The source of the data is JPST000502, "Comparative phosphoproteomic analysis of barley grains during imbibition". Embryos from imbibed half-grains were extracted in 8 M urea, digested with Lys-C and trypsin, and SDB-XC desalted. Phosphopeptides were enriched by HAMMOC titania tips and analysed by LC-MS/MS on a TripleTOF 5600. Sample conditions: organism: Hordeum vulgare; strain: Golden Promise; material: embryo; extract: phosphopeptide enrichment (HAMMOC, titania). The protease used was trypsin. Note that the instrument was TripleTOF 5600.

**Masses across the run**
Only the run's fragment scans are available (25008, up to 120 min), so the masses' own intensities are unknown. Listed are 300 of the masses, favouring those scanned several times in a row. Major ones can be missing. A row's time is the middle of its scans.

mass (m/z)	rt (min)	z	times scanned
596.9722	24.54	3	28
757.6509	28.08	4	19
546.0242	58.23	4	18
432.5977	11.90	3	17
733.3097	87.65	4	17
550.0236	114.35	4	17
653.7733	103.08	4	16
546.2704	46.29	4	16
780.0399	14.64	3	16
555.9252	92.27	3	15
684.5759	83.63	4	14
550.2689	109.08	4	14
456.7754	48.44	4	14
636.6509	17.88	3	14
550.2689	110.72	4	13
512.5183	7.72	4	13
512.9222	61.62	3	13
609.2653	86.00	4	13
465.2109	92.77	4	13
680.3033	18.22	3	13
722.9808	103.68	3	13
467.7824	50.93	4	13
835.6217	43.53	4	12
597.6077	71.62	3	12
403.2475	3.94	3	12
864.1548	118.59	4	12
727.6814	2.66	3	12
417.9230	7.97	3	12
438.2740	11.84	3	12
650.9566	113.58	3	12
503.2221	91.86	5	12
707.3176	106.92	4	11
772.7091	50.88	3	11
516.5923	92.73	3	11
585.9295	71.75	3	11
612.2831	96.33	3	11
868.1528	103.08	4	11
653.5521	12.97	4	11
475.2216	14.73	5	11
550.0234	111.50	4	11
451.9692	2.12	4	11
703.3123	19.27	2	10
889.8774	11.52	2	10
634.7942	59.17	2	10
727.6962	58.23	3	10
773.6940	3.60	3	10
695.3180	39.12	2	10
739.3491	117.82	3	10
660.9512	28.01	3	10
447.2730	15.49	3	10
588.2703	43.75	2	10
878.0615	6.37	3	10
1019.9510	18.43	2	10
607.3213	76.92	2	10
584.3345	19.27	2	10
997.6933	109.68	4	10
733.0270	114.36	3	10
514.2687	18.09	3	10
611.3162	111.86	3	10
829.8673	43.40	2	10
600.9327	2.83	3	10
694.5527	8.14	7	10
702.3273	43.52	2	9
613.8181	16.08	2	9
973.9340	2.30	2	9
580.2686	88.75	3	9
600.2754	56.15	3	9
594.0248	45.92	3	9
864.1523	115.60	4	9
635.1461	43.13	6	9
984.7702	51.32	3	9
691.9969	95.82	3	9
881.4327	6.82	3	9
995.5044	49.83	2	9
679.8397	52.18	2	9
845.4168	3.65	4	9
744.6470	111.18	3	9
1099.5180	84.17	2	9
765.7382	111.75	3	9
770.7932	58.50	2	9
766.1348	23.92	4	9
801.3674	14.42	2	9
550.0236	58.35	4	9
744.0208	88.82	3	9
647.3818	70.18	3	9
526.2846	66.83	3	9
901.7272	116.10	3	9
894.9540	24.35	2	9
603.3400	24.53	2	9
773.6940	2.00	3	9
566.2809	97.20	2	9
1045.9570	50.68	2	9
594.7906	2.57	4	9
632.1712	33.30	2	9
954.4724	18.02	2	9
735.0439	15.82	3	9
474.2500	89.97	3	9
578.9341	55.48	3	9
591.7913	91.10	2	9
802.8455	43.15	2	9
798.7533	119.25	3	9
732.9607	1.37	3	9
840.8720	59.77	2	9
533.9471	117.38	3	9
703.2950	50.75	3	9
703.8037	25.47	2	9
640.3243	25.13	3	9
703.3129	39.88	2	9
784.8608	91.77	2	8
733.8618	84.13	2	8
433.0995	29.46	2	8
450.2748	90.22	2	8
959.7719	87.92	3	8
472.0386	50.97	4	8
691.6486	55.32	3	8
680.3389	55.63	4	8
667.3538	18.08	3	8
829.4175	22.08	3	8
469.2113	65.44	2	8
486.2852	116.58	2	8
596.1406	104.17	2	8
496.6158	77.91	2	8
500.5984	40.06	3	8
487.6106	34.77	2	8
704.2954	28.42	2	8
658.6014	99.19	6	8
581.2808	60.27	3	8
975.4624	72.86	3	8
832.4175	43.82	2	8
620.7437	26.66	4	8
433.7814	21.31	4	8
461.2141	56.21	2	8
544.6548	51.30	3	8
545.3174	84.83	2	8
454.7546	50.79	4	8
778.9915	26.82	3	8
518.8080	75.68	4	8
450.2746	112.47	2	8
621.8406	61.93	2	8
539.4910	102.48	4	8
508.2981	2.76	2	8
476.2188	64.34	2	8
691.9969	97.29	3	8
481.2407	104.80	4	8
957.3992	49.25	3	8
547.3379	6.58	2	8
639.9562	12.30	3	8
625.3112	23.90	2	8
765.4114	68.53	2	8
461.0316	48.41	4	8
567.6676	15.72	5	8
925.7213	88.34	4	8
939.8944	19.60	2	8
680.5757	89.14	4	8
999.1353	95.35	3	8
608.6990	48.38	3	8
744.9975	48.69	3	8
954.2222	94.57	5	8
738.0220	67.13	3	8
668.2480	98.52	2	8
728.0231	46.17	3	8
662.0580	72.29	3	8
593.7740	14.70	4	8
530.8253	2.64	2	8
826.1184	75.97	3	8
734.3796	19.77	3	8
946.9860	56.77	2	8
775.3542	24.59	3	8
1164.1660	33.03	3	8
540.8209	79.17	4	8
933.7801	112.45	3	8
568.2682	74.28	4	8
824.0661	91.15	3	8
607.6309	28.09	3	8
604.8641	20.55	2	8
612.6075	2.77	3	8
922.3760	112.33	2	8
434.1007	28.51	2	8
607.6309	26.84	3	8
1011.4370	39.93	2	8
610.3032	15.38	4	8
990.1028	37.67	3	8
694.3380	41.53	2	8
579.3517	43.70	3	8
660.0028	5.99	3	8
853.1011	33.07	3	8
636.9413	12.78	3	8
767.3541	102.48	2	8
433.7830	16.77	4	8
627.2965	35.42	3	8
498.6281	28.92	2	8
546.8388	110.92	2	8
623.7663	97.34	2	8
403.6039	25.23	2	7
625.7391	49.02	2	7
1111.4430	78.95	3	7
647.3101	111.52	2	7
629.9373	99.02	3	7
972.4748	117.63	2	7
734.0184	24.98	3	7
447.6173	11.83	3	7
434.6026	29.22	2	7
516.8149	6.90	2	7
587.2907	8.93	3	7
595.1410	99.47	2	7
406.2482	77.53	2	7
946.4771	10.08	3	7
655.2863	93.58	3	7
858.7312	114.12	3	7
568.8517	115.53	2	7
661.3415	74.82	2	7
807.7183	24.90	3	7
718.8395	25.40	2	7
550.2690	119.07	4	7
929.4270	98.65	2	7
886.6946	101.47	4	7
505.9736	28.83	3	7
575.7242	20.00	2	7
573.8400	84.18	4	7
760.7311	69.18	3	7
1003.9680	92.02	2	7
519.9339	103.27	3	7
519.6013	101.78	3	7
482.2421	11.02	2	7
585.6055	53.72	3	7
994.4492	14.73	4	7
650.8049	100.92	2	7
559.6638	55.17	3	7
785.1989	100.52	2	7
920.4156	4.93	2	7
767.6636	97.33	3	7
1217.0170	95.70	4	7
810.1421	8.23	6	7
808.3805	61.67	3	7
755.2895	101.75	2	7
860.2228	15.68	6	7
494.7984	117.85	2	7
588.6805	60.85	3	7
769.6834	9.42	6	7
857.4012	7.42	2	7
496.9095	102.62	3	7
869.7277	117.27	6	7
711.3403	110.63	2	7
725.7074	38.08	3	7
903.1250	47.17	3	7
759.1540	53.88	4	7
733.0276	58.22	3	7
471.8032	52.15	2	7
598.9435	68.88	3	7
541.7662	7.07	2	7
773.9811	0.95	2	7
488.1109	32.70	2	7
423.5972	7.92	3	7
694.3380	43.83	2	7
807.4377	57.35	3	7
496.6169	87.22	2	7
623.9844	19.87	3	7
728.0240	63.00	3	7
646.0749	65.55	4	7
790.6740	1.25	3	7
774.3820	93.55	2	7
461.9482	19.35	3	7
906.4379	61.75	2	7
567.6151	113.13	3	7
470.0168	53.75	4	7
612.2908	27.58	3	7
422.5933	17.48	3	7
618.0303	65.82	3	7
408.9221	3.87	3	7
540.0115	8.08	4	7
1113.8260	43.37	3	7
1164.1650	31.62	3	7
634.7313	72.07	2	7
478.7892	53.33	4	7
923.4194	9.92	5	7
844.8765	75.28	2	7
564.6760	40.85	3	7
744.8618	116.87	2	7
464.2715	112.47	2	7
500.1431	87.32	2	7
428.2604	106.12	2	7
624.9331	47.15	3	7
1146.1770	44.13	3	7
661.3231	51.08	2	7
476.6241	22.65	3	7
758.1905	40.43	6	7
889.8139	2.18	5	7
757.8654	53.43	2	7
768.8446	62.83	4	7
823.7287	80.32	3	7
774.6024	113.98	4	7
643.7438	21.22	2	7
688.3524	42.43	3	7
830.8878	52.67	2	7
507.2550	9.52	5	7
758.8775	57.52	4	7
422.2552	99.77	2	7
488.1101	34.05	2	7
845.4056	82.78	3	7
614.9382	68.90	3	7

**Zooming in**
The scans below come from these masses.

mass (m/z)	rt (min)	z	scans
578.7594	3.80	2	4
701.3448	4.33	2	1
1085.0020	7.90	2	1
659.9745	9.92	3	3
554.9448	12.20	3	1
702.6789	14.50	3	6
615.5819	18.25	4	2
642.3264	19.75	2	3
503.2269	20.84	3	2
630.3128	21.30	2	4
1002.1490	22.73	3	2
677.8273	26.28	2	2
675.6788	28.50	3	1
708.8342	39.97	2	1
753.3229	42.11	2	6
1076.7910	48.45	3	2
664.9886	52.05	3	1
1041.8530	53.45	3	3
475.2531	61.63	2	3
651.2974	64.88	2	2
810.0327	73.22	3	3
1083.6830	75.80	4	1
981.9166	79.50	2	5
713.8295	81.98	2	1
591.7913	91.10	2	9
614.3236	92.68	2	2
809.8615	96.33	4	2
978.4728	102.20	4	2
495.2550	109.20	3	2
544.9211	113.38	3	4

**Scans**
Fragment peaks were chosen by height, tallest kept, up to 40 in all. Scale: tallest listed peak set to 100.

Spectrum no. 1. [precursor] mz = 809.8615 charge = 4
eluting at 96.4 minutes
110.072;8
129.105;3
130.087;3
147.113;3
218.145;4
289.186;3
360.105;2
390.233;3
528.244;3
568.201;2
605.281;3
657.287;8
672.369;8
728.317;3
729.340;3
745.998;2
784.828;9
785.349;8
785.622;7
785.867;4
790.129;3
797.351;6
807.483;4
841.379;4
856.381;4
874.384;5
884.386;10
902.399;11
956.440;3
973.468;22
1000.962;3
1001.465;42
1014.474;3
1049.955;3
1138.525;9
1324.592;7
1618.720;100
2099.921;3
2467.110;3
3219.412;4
Possible identities:
1. RGANEEASSVHADEDLNGPYERS(+79.97)PNATAAK [highly likely]
Annotated peaks: 147.113 y1; 289.186 y3; 390.233 y4; 672.369 y7; 1049.955 y19 2+; 745.998 y20 3+; 528.244 b5; 657.287 b6; 902.399 b9; 1001.465 b10; 1138.525 b11; 605.281 b12 2+; 1324.592 b13; 784.828 b15 2+; 841.379 b16 2+; 130.087 y1-NH3; 1000.962 y19-H3PO4 2+; 797.351 b8-H2O; 884.386 b9-H2O; 2467.110 b23-H3PO4; 973.468 a10; 1618.720 parent 2+; 360.105 int(DED); 110.072 imm. H

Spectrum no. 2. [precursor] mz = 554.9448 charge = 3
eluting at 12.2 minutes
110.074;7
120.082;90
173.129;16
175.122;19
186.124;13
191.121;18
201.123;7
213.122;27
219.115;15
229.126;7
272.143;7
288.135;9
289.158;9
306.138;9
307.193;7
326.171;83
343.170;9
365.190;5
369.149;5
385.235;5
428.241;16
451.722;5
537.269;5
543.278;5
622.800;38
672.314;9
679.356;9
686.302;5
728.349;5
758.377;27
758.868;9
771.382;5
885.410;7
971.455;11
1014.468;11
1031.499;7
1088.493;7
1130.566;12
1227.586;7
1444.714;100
Possible identities:
1. FASINVENVEDNRR [almost certain]
Annotated peaks: 175.122 y1; 451.722 y7 2+; 1031.499 y8; 1130.566 y9; 622.800 y10 2+; 679.356 y11 2+; 1444.714 y12; 758.377 y13 2+; 219.115 b2; 428.241 y3-NH3; 543.278 y4-NH3; 272.143 y4-NH3 2+; 672.314 y5-NH3; 771.382 y6-NH3; 885.410 y7-NH3; 1014.468 y8-NH3; 1227.586 y10-NH3; 288.135 b3-H2O; 191.121 a2; 120.082 imm. F

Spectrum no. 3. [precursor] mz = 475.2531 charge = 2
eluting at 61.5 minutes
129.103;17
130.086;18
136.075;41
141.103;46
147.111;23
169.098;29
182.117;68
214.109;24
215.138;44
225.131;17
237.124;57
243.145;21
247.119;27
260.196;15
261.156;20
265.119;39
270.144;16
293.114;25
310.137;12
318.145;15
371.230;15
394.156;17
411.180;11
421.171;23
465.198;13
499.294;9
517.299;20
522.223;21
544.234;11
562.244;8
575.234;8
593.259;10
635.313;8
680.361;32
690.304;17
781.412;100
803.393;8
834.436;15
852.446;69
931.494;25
Possible identities:
1. PATYEQIK [almost certain]
Annotated peaks: 147.111 y1; 260.196 y2; 517.299 y4; 680.361 y5; 781.412 y6; 852.446 y7; 169.098 b2; 270.144 b3; 562.244 b5; 690.304 b6; 803.393 b7; 129.103 y1-H2O; 130.086 y1-NH3; 371.230 y3-NH3; 499.294 y4-H2O; 834.436 y7-H2O; 544.234 b5-H2O; 141.103 a2; 237.124 int(TY-CO); 265.119 int(TY); 293.114 int(YE); 421.171 int(YEQ); 465.198 int(ATYE); 136.075 imm. Y

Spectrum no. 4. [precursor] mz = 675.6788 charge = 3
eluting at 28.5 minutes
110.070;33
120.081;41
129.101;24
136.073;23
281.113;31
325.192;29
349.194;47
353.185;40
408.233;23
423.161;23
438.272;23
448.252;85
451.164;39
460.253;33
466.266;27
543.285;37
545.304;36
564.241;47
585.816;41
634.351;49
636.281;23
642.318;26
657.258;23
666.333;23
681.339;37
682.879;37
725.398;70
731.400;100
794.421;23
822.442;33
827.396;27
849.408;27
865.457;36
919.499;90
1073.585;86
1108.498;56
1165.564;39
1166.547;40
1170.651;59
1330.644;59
Possible identities:
1. SS(+79.97)PVLPPPPPGPPPPAAQNK [more likely than not]
2. S(+79.97)SPVLPPPPPGPPPPAAQNK [less likely]
These differ only in where the modification sits.
Annotated peaks for the leading candidate: 460.253 y4; 725.398 y7; 822.442 y8; 919.499 y9; 1073.585 y11; 1170.651 y12; 585.816 y12 2+; 634.351 y13 2+; 682.879 y14 2+; 731.400 y15 2+; 451.164 b4; 564.241 b5; 353.185 b4-H3PO4; 466.266 b5-H3PO4

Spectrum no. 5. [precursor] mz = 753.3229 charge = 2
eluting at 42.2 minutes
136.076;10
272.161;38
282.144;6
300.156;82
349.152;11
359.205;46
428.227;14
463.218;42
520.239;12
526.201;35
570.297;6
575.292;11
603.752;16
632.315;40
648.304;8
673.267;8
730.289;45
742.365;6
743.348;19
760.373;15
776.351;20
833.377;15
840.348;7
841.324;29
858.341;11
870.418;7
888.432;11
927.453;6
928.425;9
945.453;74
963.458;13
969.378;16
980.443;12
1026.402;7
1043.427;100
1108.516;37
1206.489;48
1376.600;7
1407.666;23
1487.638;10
Possible identities:
1. (+42.01)-SGLYGQQGFS(+79.97)PSR [highly likely]
2. (+42.01)-SGLYGQQGFSPS(+79.97)R [less likely]
These differ only in where the modification sits.
Annotated peaks for the leading candidate: 359.205 y3; 526.201 y4; 673.267 y5; 730.289 y6; 858.341 y7; 1043.427 y9; 1206.489 y10; 603.752 y10 2+; 1376.600 y12; 300.156 b3; 463.218 b4; 520.239 b5; 648.304 b6; 776.351 b7; 833.377 b8; 980.443 b9; 428.227 y4-H3PO4; 575.292 y5-H3PO4; 632.315 y6-H3PO4; 760.373 y7-H3PO4; 840.348 y7-H2O; 841.324 y7-NH3; 888.432 y8-H3PO4; 969.378 y8-NH3; 945.453 y9-H3PO4; 1026.402 y9-NH3; 1108.516 y10-H3PO4; 282.144 b3-H2O; 272.161 a3; 349.152 int(YGQ); 136.076 imm. Y

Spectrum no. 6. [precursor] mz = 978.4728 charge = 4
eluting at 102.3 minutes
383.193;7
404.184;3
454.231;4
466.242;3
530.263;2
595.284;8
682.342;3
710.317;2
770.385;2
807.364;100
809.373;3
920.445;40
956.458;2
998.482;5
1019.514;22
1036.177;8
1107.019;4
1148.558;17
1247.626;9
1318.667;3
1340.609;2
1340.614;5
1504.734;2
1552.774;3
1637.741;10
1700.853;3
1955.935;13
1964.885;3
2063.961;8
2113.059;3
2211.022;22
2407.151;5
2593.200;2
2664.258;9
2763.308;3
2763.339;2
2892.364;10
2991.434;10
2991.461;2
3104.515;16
Possible identities:
1. RQPAPAPSRS(+79.97)PDPAEPTEVFPVGEAVEVLPDEGAYR [more likely than not]
2. RQPAPAPS(+79.97)RSPDPAEPTEVFPVGEAVEVLPDEGAYR [less likely]
These differ only in where the modification sits.
Annotated peaks for the leading candidate: 466.242 y4; 595.284 y5; 710.317 y6; 807.364 y7; 404.184 y7 2+; 920.445 y8; 1019.514 y9; 1148.558 y10; 1247.626 y11; 1318.667 y12; 1504.734 y14; 1700.853 y16; 1340.609 b12; 1637.741 b15; 1964.885 b18; 2063.961 b19; 2211.022 b20; 2407.151 b22; 2593.200 b24; 2664.258 b25; 2763.308 b26; 2892.364 b27; 2991.434 b28; 3104.515 b29; 1552.774 b29 2+; 770.385 b15-H3PO4 2+; 2113.059 b20-H3PO4; 1955.935 parent 2+; 383.193 int(PVGE); 454.231 int(PVGEA)

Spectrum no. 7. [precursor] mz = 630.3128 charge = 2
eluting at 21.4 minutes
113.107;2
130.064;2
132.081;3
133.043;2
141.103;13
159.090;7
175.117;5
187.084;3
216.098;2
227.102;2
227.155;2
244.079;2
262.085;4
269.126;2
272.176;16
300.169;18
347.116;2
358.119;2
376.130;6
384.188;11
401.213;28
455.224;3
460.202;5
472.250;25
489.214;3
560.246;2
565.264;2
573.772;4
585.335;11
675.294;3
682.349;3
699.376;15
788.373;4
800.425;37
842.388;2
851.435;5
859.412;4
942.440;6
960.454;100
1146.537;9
Possible identities:
1. IWC(+57.02)TNLAPER [almost certain]
Annotated peaks: 175.117 y1; 401.213 y3; 472.250 y4; 585.335 y5; 699.376 y6; 800.425 y7; 960.454 y8; 1146.537 y9; 573.772 y9 2+; 300.169 b2; 460.202 b3; 675.294 b5; 788.373 b6; 859.412 b7; 384.188 y3-NH3; 455.224 y4-NH3; 682.349 y6-NH3; 942.440 y8-H2O; 565.264 y9-NH3 2+; 842.388 b7-NH3; 272.176 a2; 216.098 int(TN); 227.102 int(PE); 262.085 int(C(+57.02)T); 347.116 int(WC(+57.02)); 358.119 int(C(+57.02)TN-H2O); 376.130 int(C(+57.02)TN); 489.214 int(C(+57.02)TNL); 133.043 imm. C(cam); 159.090 imm. W

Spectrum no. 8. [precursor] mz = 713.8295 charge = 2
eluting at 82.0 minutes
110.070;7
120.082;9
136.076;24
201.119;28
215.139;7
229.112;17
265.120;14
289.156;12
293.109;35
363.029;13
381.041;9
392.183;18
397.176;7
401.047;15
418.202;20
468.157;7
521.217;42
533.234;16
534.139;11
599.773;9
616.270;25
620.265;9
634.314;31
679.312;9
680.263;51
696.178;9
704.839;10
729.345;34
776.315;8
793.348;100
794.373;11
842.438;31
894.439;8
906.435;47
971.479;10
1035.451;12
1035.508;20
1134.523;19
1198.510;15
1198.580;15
Possible identities:
1. DIYEILM(+15.99)DENR [highly likely]
Annotated peaks: 418.202 y3; 533.234 y4; 680.263 y5; 793.348 y6; 397.176 y6 2+; 906.435 y7; 599.773 y9 2+; 392.183 b3; 521.217 b4; 634.314 b5; 894.439 b7; 616.270 y5-CH4SO; 776.315 y6-NH3; 842.438 y7-CH4SO; 971.479 y8-CH4SO; 136.076 imm. Y

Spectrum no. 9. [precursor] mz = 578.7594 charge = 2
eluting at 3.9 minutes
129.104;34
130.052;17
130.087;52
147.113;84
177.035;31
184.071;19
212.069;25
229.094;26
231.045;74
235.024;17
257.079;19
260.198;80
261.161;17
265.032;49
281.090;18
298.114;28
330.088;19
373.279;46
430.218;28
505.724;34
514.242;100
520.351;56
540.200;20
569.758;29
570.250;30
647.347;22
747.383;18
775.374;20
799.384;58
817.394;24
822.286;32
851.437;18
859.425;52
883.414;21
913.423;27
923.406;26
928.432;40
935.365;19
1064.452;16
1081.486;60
Possible identities:
1. NNC(+305.07)FLIK [highly likely]
Annotated peaks: 147.113 y1; 260.198 y2; 373.279 y3; 520.351 y4; 928.432 y5; 229.094 b2; 129.104 y1-H2O; 130.087 y1-NH3; 212.069 b2-NH3; 569.758 parent-H2O 2+; 570.250 parent-NH3 2+

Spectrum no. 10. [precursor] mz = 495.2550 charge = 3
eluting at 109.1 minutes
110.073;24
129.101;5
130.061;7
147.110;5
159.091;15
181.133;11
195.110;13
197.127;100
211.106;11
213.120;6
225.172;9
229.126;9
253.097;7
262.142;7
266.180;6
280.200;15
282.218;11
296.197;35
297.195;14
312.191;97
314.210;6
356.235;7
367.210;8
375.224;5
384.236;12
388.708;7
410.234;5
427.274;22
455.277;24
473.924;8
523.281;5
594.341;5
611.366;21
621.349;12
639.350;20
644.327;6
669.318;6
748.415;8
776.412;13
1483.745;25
Possible identities:
1. RLNAPSHWM(+15.99)LDK [almost certain]
Annotated peaks: 147.110 y1; 262.142 y2; 375.224 y3; 384.236 b3; 455.277 b4; 639.350 b6; 776.412 b7; 388.708 b7 2+; 669.318 b11 2+; 129.101 y1-H2O; 367.210 b3-NH3; 621.349 b6-H2O; 356.235 a3; 427.274 a4; 748.415 a7; 1483.745 parent; 110.073 imm. H; 159.091 imm. W

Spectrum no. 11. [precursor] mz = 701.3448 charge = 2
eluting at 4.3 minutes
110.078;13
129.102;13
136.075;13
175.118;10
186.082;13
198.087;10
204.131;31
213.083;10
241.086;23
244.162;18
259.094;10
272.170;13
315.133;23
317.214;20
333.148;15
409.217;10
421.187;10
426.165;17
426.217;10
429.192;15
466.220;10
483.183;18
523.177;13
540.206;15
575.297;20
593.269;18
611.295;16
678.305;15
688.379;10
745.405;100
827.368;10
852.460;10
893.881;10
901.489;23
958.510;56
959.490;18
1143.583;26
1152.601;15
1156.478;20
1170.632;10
Possible identities:
1. EEGQGGVGLEEIGK [almost certain]
Annotated peaks: 204.131 y2; 317.214 y3; 575.297 y5; 688.379 y6; 745.405 y7; 901.489 y9; 958.510 y10; 1143.583 y12; 259.094 b2; 827.368 b9; 129.102 y1-H2O; 483.183 b5-H2O; 540.206 b6-H2O; 429.192 int(GLEE)

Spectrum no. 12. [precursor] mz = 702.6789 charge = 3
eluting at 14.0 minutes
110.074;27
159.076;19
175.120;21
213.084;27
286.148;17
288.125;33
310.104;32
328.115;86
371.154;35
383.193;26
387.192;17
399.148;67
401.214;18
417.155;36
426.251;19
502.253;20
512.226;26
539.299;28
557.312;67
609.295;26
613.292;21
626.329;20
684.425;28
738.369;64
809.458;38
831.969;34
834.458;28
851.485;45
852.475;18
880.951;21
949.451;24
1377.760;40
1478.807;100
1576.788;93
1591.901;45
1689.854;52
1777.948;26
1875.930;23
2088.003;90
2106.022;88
Possible identities:
1. ETDALTGEVQLPKS(+79.97)PRER [almost certain]
Annotated peaks: 175.120 y1; 557.312 y4; 949.451 y7; 738.369 y12 2+; 1576.788 y13; 1689.854 y14; 880.951 y15 2+; 1875.930 y16; 417.155 b4; 286.148 y2-H2O; 539.299 y4-H2O; 626.329 y5-H3PO4; 851.485 y7-H3PO4; 426.251 y7-H3PO4 2+; 1377.760 y12-H3PO4; 1478.807 y13-H3PO4; 1591.901 y14-H3PO4; 831.969 y15-H3PO4 2+; 1777.948 y16-H3PO4; 213.084 b2-H2O; 328.115 b3-H2O; 399.148 b4-H2O; 512.226 b5-H2O; 613.292 b6-H2O; 2106.022 parent; 159.076 int(TG)

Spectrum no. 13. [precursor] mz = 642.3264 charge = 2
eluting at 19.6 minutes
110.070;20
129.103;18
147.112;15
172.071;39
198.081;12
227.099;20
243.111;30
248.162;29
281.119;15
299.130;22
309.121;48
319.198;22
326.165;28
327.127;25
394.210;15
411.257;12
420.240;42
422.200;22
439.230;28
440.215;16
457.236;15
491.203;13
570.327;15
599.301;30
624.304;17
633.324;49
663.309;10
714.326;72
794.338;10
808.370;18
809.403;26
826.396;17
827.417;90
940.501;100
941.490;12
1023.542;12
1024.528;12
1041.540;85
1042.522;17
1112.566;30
Possible identities:
1. NQLTLDHWTR [about even]
2. NQTLLDHWTR [less likely]
Two adjacent residues could be the other way round.
Annotated peaks for the leading candidate: 599.301 y4; 714.326 y5; 827.417 y6; 1041.540 y8; 243.111 b2; 457.236 b4; 570.327 b5; 809.403 y6-H2O; 1023.542 y8-H2O; 1024.528 y8-NH3; 439.230 b4-H2O; 440.215 b4-NH3; 633.324 parent-H2O 2+; 110.070 imm. H

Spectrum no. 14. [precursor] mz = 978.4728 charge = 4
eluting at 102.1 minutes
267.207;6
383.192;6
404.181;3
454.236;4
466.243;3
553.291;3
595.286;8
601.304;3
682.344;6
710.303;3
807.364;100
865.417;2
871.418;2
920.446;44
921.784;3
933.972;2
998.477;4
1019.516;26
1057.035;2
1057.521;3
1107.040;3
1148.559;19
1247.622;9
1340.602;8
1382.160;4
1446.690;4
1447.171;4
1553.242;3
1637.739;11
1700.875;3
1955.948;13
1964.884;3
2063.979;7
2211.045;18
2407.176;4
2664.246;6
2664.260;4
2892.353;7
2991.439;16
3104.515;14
Possible identities:
1. RQPAPAPSRS(+79.97)PDPAEPTEVFPVGEAVEVLPDEGAYR [more likely than not]
2. RQPAPAPS(+79.97)RSPDPAEPTEVFPVGEAVEVLPDEGAYR [less likely]
These differ only in where the modification sits.
Annotated peaks for the leading candidate: 466.243 y4; 595.286 y5; 710.303 y6; 807.364 y7; 404.181 y7 2+; 920.446 y8; 1019.516 y9; 1148.559 y10; 1247.622 y11; 1700.875 y16; 1340.602 b12; 1637.739 b15; 1964.884 b18; 2063.979 b19; 2211.045 b20; 2407.176 b22; 2664.246 b25; 1382.160 b26 2+; 921.784 b26 3+; 2892.353 b27; 1446.690 b27 2+; 2991.439 b28; 3104.515 b29; 933.972 b18-H3PO4 2+; 1057.035 b20-H3PO4 2+; 1955.948 parent 2+; 383.192 int(PVGE)

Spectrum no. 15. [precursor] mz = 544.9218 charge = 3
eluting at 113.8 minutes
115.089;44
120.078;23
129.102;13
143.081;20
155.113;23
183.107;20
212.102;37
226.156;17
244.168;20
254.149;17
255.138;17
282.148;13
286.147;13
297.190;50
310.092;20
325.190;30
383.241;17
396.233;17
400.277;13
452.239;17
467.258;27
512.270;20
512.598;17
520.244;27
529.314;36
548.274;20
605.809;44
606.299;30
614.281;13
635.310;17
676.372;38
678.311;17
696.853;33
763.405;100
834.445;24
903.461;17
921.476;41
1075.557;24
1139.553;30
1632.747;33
Possible identities:
1. AAS(+79.97)IAAM(+15.99)SASFERPK [almost certain]
Annotated peaks: 244.168 y2; 529.314 y4; 676.372 y5; 763.405 y6; 834.445 y7; 921.476 y8; 1139.553 y10; 605.809 y11 2+; 143.081 b2; 129.102 y1-H2O; 226.156 y2-H2O; 383.241 y3-NH3; 903.461 y8-H2O; 452.239 y8-H2O 2+; 1075.557 y10-CH4SO; 696.853 y13-H3PO4 2+; 212.102 b3-H3PO4; 325.190 b4-H3PO4; 467.258 b6-H3PO4; 512.270 parent-H3PO4 3+; 1632.747 parent; 120.078 imm. F

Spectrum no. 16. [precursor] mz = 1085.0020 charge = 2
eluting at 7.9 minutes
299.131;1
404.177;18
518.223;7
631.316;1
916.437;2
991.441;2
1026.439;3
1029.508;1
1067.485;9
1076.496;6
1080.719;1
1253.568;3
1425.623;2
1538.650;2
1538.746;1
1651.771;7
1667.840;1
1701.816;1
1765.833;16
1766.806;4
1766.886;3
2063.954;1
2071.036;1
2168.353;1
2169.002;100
Possible identities:
1. TM(+15.99)RNS(+79.97)LNLNLGDILNPSNS [about even]
2. T(+79.97)M(+15.99)RNSLNLNLGDILNPSNS [less likely]
These differ only in where the modification sits.
Annotated peaks for the leading candidate: 404.177 y4; 518.223 y5; 631.316 y6; 916.437 y9; 1029.508 y10; 1026.439 b8; 1253.568 b10; 1425.623 b12; 1651.771 b14; 1765.833 b15; 2063.954 b18; 1667.840 b15-H3PO4; 1076.496 parent-NH3 2+; 2169.002 parent

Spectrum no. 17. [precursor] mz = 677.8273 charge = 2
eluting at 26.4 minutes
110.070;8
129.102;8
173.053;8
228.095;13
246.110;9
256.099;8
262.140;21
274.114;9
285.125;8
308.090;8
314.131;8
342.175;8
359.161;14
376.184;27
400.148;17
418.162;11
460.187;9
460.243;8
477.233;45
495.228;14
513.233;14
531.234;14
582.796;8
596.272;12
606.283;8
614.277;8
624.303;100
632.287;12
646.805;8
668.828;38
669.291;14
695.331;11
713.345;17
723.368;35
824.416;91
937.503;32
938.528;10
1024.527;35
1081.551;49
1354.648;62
Possible identities:
1. DGTGSLTVFTNDK [almost certain]
Annotated peaks: 262.140 y2; 376.184 y3; 477.233 y4; 624.303 y5; 723.368 y6; 824.416 y7; 937.503 y8; 1024.527 y9; 1081.551 y10; 173.053 b2; 418.162 b5; 531.234 b6; 632.287 b7; 129.102 y1-H2O; 359.161 y3-NH3; 606.283 y5-H2O; 460.243 y8-H2O 2+; 582.796 y11-H2O 2+; 400.148 b5-H2O; 513.233 b6-H2O; 614.277 b7-H2O; 713.345 b8-H2O; 246.110 a3; 668.828 parent-H2O 2+; 1354.648 parent

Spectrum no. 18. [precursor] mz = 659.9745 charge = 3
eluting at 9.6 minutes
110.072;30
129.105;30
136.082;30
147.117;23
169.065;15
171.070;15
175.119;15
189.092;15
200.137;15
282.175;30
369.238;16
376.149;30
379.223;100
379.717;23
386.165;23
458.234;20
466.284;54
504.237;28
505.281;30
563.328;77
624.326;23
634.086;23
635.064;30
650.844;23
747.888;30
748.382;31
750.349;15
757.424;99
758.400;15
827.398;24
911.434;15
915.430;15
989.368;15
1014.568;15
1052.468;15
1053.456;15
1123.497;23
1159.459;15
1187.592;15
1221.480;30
Possible identities:
1. S(+79.97)QTSPPPPDYAPPPPPPR [about even]
2. SQTS(+79.97)PPPPDYAPPPPPPR [about even]
These differ only in where the modification sits.
Annotated peaks for the leading candidate: 175.119 y1; 466.284 y4; 563.328 y5; 757.424 y7; 379.223 y7 2+; 650.844 y12 2+; 747.888 y14 2+; 1221.480 b11; 386.165 b4-H3PO4; 1052.468 b10-H3PO4; 1123.497 b11-H3PO4; 376.149 int(PDY)

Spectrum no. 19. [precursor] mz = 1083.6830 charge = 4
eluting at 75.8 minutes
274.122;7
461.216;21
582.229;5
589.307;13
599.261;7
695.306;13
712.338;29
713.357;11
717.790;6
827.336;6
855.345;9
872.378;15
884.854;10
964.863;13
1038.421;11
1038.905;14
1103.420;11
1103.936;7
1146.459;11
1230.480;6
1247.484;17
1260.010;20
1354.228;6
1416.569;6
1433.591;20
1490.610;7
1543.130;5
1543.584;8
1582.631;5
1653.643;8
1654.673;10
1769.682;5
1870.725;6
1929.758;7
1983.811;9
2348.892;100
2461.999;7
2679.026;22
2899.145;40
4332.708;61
Possible identities:
1. LC(+57.02)PNNLC(+57.02)C(+57.02)SQWGYC(+57.02)GLGSEFC(+57.02)GEGC(+57.02)QGGAC(+57.02)STDKPC(+57.02)GK [highly likely]
Annotated peaks: 461.216 y4; 589.307 y5; 1582.631 y15; 884.854 y17 2+; 964.863 y18 2+; 1038.421 y19 2+; 1146.459 y21 2+; 2348.892 y22; 2461.999 y23; 1260.010 y24 2+; 2679.026 y25; 2899.145 y27; 1543.130 y28 2+; 274.122 b2; 599.261 b5; 712.338 b6; 872.378 b7; 1247.484 b10; 1433.591 b11; 1490.610 b12; 1653.643 b13; 1870.725 b15; 1983.811 b16; 582.229 b5-NH3; 695.306 b6-NH3; 855.345 b7-NH3; 1230.480 b10-NH3; 1416.569 b11-NH3

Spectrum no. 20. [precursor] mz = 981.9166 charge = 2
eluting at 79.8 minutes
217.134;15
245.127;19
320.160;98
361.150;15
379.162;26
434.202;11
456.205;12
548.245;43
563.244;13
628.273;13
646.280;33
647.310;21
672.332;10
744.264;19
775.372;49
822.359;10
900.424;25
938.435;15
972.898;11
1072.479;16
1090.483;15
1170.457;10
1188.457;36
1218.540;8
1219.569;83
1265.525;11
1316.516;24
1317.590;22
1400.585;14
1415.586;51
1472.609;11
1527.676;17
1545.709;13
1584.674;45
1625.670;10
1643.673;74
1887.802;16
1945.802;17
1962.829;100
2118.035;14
Possible identities:
1. YSQPST(+79.97)PPSYGAVGGNPFG [highly likely]
2. YSQPS(+79.97)TPPSYGAVGGNPFG [less likely]
These differ only in where the modification sits.
Annotated peaks for the leading candidate: 320.160 y3; 434.202 y4; 548.245 y6; 647.310 y7; 775.372 y9; 938.435 y10; 1219.569 y13; 1400.585 y14; 1584.674 y16; 379.162 b3; 563.244 b5; 744.264 b6; 1188.457 b10; 1316.516 b12; 1415.586 b13; 1472.609 b14; 1643.673 b16; 1887.802 b18; 361.150 b3-H2O; 646.280 b6-H3PO4; 1090.483 b10-H3PO4; 1170.457 b10-H2O; 1218.540 b12-H3PO4; 1625.670 b16-H2O; 1962.829 parent; 217.134 int(PF-CO); 245.127 int(PF)

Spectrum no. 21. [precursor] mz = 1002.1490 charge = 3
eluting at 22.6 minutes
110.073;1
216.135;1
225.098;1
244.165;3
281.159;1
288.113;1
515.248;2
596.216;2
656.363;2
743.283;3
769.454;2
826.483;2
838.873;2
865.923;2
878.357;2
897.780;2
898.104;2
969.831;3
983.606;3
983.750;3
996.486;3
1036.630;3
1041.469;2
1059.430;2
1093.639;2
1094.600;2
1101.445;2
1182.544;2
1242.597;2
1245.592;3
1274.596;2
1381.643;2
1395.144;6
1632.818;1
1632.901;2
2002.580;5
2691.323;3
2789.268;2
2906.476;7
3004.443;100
Possible identities:
1. SKPSDGETGESAKPTASGGS(+79.97)GPLGLGGGLQPK [more likely than not]
2. SKPSDGEAGESTKPTASGGS(+79.97)GPLGLGGGLQPK [less likely]
3. SKPSDGEAGESTKPTAS(+79.97)GGSGPLGLGGGLQPK [less likely]
Annotated peaks for the leading candidate: 244.165 y2; 656.363 y7; 769.454 y8; 826.483 y9; 1036.630 y11; 1093.639 y12; 865.923 y19 2+; 1245.592 y27 2+; 2789.268 y30; 1395.144 y30 2+; 216.135 b2; 515.248 b5; 1274.596 b13; 1632.901 y19-H3PO4; 2691.323 y30-H3PO4; 996.486 parent-NH3 3+

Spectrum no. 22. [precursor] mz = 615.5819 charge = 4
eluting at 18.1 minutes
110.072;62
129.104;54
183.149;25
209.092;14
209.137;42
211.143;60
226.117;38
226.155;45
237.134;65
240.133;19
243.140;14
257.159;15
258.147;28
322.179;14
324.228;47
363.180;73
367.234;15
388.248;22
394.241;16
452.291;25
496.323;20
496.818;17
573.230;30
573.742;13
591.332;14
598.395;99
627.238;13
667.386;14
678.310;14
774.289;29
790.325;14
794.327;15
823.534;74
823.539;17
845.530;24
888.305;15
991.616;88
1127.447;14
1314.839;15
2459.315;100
Possible identities:
1. HVGS(+79.97)PSENKEPLLPAPKPILQK [highly likely]
Annotated peaks: 598.395 y5; 823.539 y7; 991.616 y9; 496.323 y9 2+; 1314.839 y12; 237.134 b2; 774.289 b7; 573.230 b10 2+; 678.310 b12 2+; 129.104 y1-H2O; 257.159 y2-H2O; 258.147 y2-NH3; 363.180 b4-H3PO4; 627.238 b6-H2O; 1127.447 b10-H2O; 209.137 a2; 2459.315 parent; 183.149 int(PL-CO); 211.143 int(PL); 226.155 int(PK); 324.228 int(PLL); 110.072 imm. H

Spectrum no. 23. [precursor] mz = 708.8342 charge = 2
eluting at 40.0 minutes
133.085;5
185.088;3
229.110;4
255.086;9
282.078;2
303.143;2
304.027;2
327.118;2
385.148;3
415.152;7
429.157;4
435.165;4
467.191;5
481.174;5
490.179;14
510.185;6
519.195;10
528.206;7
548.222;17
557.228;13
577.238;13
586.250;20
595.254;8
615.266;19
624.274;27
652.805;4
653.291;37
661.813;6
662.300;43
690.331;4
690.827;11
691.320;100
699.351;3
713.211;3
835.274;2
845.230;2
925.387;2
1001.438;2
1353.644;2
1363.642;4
Possible identities: not identified

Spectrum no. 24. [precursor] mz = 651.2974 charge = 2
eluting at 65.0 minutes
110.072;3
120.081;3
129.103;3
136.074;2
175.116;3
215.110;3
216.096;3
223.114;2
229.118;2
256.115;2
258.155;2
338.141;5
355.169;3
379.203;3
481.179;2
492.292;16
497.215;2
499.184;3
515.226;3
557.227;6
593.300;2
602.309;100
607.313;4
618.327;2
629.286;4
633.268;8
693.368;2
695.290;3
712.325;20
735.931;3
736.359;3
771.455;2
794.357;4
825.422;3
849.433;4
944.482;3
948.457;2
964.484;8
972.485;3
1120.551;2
Possible identities:
1. T(+79.97)RDLEDLFGR [almost certain]
Annotated peaks: 175.116 y1; 379.203 y3; 492.292 y4; 607.313 y5; 736.359 y6; 849.433 y7; 964.484 y8; 1120.551 y9; 215.110 y2-NH3; 355.169 b3-H3PO4; 712.325 b6-H3PO4; 825.422 b7-H3PO4; 972.485 b8-H3PO4; 602.309 parent-H3PO4 2+; 120.081 imm. F

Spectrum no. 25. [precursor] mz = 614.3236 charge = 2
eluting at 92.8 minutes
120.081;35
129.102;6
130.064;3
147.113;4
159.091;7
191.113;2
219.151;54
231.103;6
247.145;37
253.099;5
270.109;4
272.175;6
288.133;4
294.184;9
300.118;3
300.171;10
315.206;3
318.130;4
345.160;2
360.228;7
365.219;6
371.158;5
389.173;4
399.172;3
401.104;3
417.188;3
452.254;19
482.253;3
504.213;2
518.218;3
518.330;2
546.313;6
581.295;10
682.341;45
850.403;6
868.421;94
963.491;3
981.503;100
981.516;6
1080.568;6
Possible identities:
1. FVIWTESAFK [almost certain]
Annotated peaks: 147.113 y1; 294.184 y2; 365.219 y3; 452.254 y4; 581.295 y5; 682.341 y6; 868.421 y7; 981.503 y8; 1080.568 y9; 247.145 b2; 360.228 b3; 546.313 b4; 129.102 y1-H2O; 850.403 y7-H2O; 963.491 y8-H2O; 482.253 y8-H2O 2+; 219.151 a2; 272.175 int(IW-CO); 288.133 int(WT); 300.118 int(TES-H2O); 300.171 int(IW); 318.130 int(TES); 504.213 int(WTES); 120.081 imm. F; 159.091 imm. W

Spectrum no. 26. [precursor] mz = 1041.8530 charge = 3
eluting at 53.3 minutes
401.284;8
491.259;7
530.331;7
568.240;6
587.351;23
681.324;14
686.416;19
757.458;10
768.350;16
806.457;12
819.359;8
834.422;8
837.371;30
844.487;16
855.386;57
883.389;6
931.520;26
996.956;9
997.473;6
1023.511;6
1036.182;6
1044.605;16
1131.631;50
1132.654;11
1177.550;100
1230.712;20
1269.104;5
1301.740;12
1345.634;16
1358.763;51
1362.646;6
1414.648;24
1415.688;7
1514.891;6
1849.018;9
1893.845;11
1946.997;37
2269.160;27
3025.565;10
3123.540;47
Possible identities:
1. (+42.01)-ATTDHLSSPPQPAS(+79.97)PGVGAVSLSSAVGELLR [almost certain]
Annotated peaks: 401.284 y3; 530.331 y4; 587.351 y5; 686.416 y6; 757.458 y7; 844.487 y8; 931.520 y9; 1044.605 y10; 1131.631 y11; 1230.712 y12; 1301.740 y13; 1358.763 y14; 806.457 y17 2+; 1946.997 y20; 2269.160 y23; 568.240 b5; 681.324 b6; 768.350 b7; 855.386 b8; 1177.550 b11; 1345.634 b13; 883.389 b17 2+; 1893.845 b19; 996.956 b20 2+; 1269.104 b26 2+; 1849.018 y20-H3PO4; 837.371 b8-H2O; 1414.648 b14-H3PO4; 1036.182 parent-NH3 3+; 3123.540 parent; 491.259 int(PPQPA)

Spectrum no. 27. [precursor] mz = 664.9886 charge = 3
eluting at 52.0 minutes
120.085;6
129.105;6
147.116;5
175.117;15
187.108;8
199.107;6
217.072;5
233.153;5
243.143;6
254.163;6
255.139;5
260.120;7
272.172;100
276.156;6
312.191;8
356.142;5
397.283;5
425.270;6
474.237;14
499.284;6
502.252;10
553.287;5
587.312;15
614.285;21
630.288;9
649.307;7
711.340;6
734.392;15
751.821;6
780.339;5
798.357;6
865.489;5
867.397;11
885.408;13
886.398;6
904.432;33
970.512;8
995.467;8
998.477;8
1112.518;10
Possible identities:
1. DVQRDPSSLNM(+15.99)FLSDPR [almost certain]
Annotated peaks: 175.117 y1; 272.172 y2; 474.237 y4; 587.312 y5; 734.392 y6; 995.467 y8; 614.285 b5; 711.340 b6; 885.408 b8; 998.477 b9; 1112.518 b10; 630.288 b11 2+; 867.397 b8-H2O; 187.108 a2

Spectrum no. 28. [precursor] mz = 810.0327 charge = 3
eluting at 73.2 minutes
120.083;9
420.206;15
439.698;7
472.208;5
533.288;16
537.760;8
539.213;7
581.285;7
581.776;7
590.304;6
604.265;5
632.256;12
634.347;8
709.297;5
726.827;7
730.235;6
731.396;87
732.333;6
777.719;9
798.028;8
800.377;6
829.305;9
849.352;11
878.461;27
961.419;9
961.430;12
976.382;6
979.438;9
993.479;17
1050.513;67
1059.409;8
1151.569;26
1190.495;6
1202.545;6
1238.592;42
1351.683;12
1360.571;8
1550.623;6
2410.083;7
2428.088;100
Possible identities:
1. SGSS(+79.97)HGHVFTLSTGDFPTLGSEK [about even]
2. SGS(+79.97)SHGHVFTLSTGDFPTLGSEK [about even]
These differ only in where the modification sits.
Annotated peaks for the leading candidate: 420.206 y4; 533.288 y5; 634.347 y6; 731.396 y7; 878.461 y8; 993.479 y9; 1050.513 y10; 1151.569 y11; 1238.592 y12; 1351.683 y13; 730.235 b7; 829.305 b8; 976.382 b9; 539.213 b10 2+; 1190.495 b11; 1550.623 b15; 849.352 b16 2+; 632.256 b7-H3PO4; 439.698 b9-H3PO4 2+; 979.438 b10-H3PO4; 1059.409 b10-H2O; 1360.571 b13-H2O; 709.297 b14-H2O 2+; 726.827 b15-H3PO4 2+; 800.377 b16-H3PO4 2+; 2428.088 parent; 120.083 imm. F

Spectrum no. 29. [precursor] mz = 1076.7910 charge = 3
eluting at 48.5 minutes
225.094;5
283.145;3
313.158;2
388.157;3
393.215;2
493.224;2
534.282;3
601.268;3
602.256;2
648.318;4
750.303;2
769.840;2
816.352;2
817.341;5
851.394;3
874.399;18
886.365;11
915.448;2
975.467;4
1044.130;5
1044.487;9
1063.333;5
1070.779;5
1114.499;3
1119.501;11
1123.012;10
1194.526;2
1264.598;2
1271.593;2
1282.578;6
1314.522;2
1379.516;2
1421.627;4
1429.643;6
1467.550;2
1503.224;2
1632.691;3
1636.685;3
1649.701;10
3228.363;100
Possible identities:
1. SHYGGVSES(+79.97)PPSNSIGYFYGSTPENHSYK [highly likely]
Annotated peaks: 648.318 y5; 874.399 y7; 975.467 y8; 1119.501 y10; 1282.578 y11; 1429.643 y12; 1649.701 y14; 1123.012 y20 2+; 388.157 b3; 601.268 b6; 817.341 b8; 1379.516 b13; 1636.685 b16; 1044.487 y9-H2O; 1632.691 y14-NH3; 816.352 y14-H2O 2+; 1114.499 y20-NH3 2+; 886.365 b9-H3PO4; 769.840 b16-H3PO4 2+; 851.394 b17-H3PO4 2+; 1044.130 parent-H3PO4 3+; 1070.779 parent-H2O 3+; 3228.363 parent

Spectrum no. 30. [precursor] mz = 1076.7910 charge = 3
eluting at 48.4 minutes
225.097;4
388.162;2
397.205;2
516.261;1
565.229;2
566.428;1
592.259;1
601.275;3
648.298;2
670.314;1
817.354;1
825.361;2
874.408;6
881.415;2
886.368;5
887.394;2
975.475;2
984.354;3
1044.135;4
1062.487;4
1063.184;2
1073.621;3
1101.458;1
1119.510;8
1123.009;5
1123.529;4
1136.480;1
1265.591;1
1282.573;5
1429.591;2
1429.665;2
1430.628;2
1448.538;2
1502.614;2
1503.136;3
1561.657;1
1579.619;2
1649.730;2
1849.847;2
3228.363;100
The same precursor as scan 29 and at about the same time. Shared peaks include that scan's b6, b8, y7, y10, y11, y12, y14 and y20 2+.
Possible identities:
1. SHYGGVSES(+79.97)PPSNSIGYFYGSTPENHSYK [highly likely]
Annotated peaks: 397.205 y3; 648.298 y5; 874.408 y7; 1062.487 y9; 1119.510 y10; 1282.573 y11; 1429.665 y12; 1649.730 y14; 825.361 y14 2+; 1849.847 y16; 1123.009 y20 2+; 1502.614 y27 2+; 225.097 b2; 388.162 b3; 601.275 b6; 817.354 b8; 984.354 b9; 1579.619 b15; 516.261 y4-H2O; 886.368 b9-H3PO4; 1448.538 b14-H2O; 1561.657 b15-H2O; 1044.135 parent-H3PO4 3+; 3228.363 parent

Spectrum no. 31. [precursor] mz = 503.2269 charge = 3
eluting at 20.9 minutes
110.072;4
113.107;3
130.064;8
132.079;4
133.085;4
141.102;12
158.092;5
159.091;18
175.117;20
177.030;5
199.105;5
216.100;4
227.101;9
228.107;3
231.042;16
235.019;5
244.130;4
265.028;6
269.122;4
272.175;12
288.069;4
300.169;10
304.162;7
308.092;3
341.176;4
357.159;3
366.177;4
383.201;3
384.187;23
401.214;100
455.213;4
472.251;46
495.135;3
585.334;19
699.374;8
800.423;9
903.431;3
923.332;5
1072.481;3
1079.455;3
Against scan 7, this peptide measures about 248.05 Da heavier. The peaks in common include scan 7's b2, y1, y3, y4, y5, y6 and y7. Shifted by that mass: that scan's b5 to 923.332.
Possible identities:
1. IWC(+305.07)TNLAPER [highly likely]
Annotated peaks: 175.117 y1; 304.162 y2; 401.214 y3; 472.251 y4; 585.334 y5; 699.374 y6; 800.423 y7; 300.169 b2; 923.332 b5; 158.092 y1-NH3; 383.201 y3-H2O; 384.187 y3-NH3; 272.175 a2; 199.105 int(PE-CO); 227.101 int(PE); 159.091 imm. W

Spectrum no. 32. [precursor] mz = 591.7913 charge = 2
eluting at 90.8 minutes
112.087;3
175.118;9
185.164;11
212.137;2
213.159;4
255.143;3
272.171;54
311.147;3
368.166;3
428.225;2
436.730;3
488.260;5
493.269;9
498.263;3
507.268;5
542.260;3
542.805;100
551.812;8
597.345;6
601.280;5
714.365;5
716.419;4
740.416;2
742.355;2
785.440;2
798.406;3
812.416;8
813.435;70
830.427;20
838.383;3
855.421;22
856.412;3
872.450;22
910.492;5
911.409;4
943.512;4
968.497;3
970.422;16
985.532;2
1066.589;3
Possible identities:
1. VLGGGGRFS(+79.97)PR [almost certain]
Annotated peaks: 175.118 y1; 272.171 y2; 970.422 y9; 542.260 y10 2+; 213.159 b2; 597.345 b7; 911.409 b9; 255.143 y2-NH3; 488.260 y4-H3PO4; 872.450 y9-H3PO4; 436.730 y9-H3PO4 2+; 985.532 y10-H3PO4; 493.269 y10-H3PO4 2+; 813.435 b9-H3PO4; 910.492 b10-H3PO4; 185.164 a2; 542.805 parent-H3PO4 2+; 112.087 imm. R-NH3

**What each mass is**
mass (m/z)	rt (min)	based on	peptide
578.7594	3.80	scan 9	NNC(+305.07)FLIK
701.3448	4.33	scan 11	EEGQGGVGLEEIGK
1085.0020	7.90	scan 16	TM(+15.99)RNS(+79.97)LNLNLGDILNPSNS (site uncertain)
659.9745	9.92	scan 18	S(+79.97)QTSPPPPDYAPPPPPPR (site uncertain)
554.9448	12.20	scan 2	FASINVENVEDNRR
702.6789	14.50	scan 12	ETDALTGEVQLPKS(+79.97)PRER
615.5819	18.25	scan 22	HVGS(+79.97)PSENKEPLLPAPKPILQK
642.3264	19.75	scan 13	NQLTLDHWTR (uncertain)
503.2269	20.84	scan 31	IWC(+305.07)TNLAPER
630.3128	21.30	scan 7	IWC(+57.02)TNLAPER
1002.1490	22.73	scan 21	SKPSDGETGESAKPTASGGS(+79.97)GPLGLGGGLQPK (uncertain)
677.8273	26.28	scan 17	DGTGSLTVFTNDK
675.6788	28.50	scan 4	SS(+79.97)PVLPPPPPGPPPPAAQNK (site uncertain)
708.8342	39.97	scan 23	unassigned
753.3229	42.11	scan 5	(+42.01)-SGLYGQQGFS(+79.97)PSR (site uncertain)
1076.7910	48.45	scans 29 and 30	SHYGGVSES(+79.97)PPSNSIGYFYGSTPENHSYK
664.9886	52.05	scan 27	DVQRDPSSLNM(+15.99)FLSDPR
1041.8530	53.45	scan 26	(+42.01)-ATTDHLSSPPQPAS(+79.97)PGVGAVSLSSAVGELLR
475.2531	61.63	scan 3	PATYEQIK
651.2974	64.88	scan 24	T(+79.97)RDLEDLFGR
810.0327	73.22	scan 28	SGSS(+79.97)HGHVFTLSTGDFPTLGSEK (site uncertain)
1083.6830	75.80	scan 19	LC(+57.02)PNNLC(+57.02)C(+57.02)SQWGYC(+57.02)GLGSEFC(+57.02)GEGC(+57.02)QGGAC(+57.02)STDKPC(+57.02)GK
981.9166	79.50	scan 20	YSQPST(+79.97)PPSYGAVGGNPFG (site uncertain)
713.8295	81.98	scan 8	DIYEILM(+15.99)DENR
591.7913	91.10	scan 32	VLGGGGRFS(+79.97)PR
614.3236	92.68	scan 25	FVIWTESAFK
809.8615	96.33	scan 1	RGANEEASSVHADEDLNGPYERS(+79.97)PNATAAK
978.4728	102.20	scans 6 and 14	RQPAPAPSRS(+79.97)PDPAEPTEVFPVGEAVEVLPDEGAYR (site uncertain)
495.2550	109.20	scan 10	RLNAPSHWM(+15.99)LDK
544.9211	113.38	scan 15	AAS(+79.97)IAAM(+15.99)SASFERPK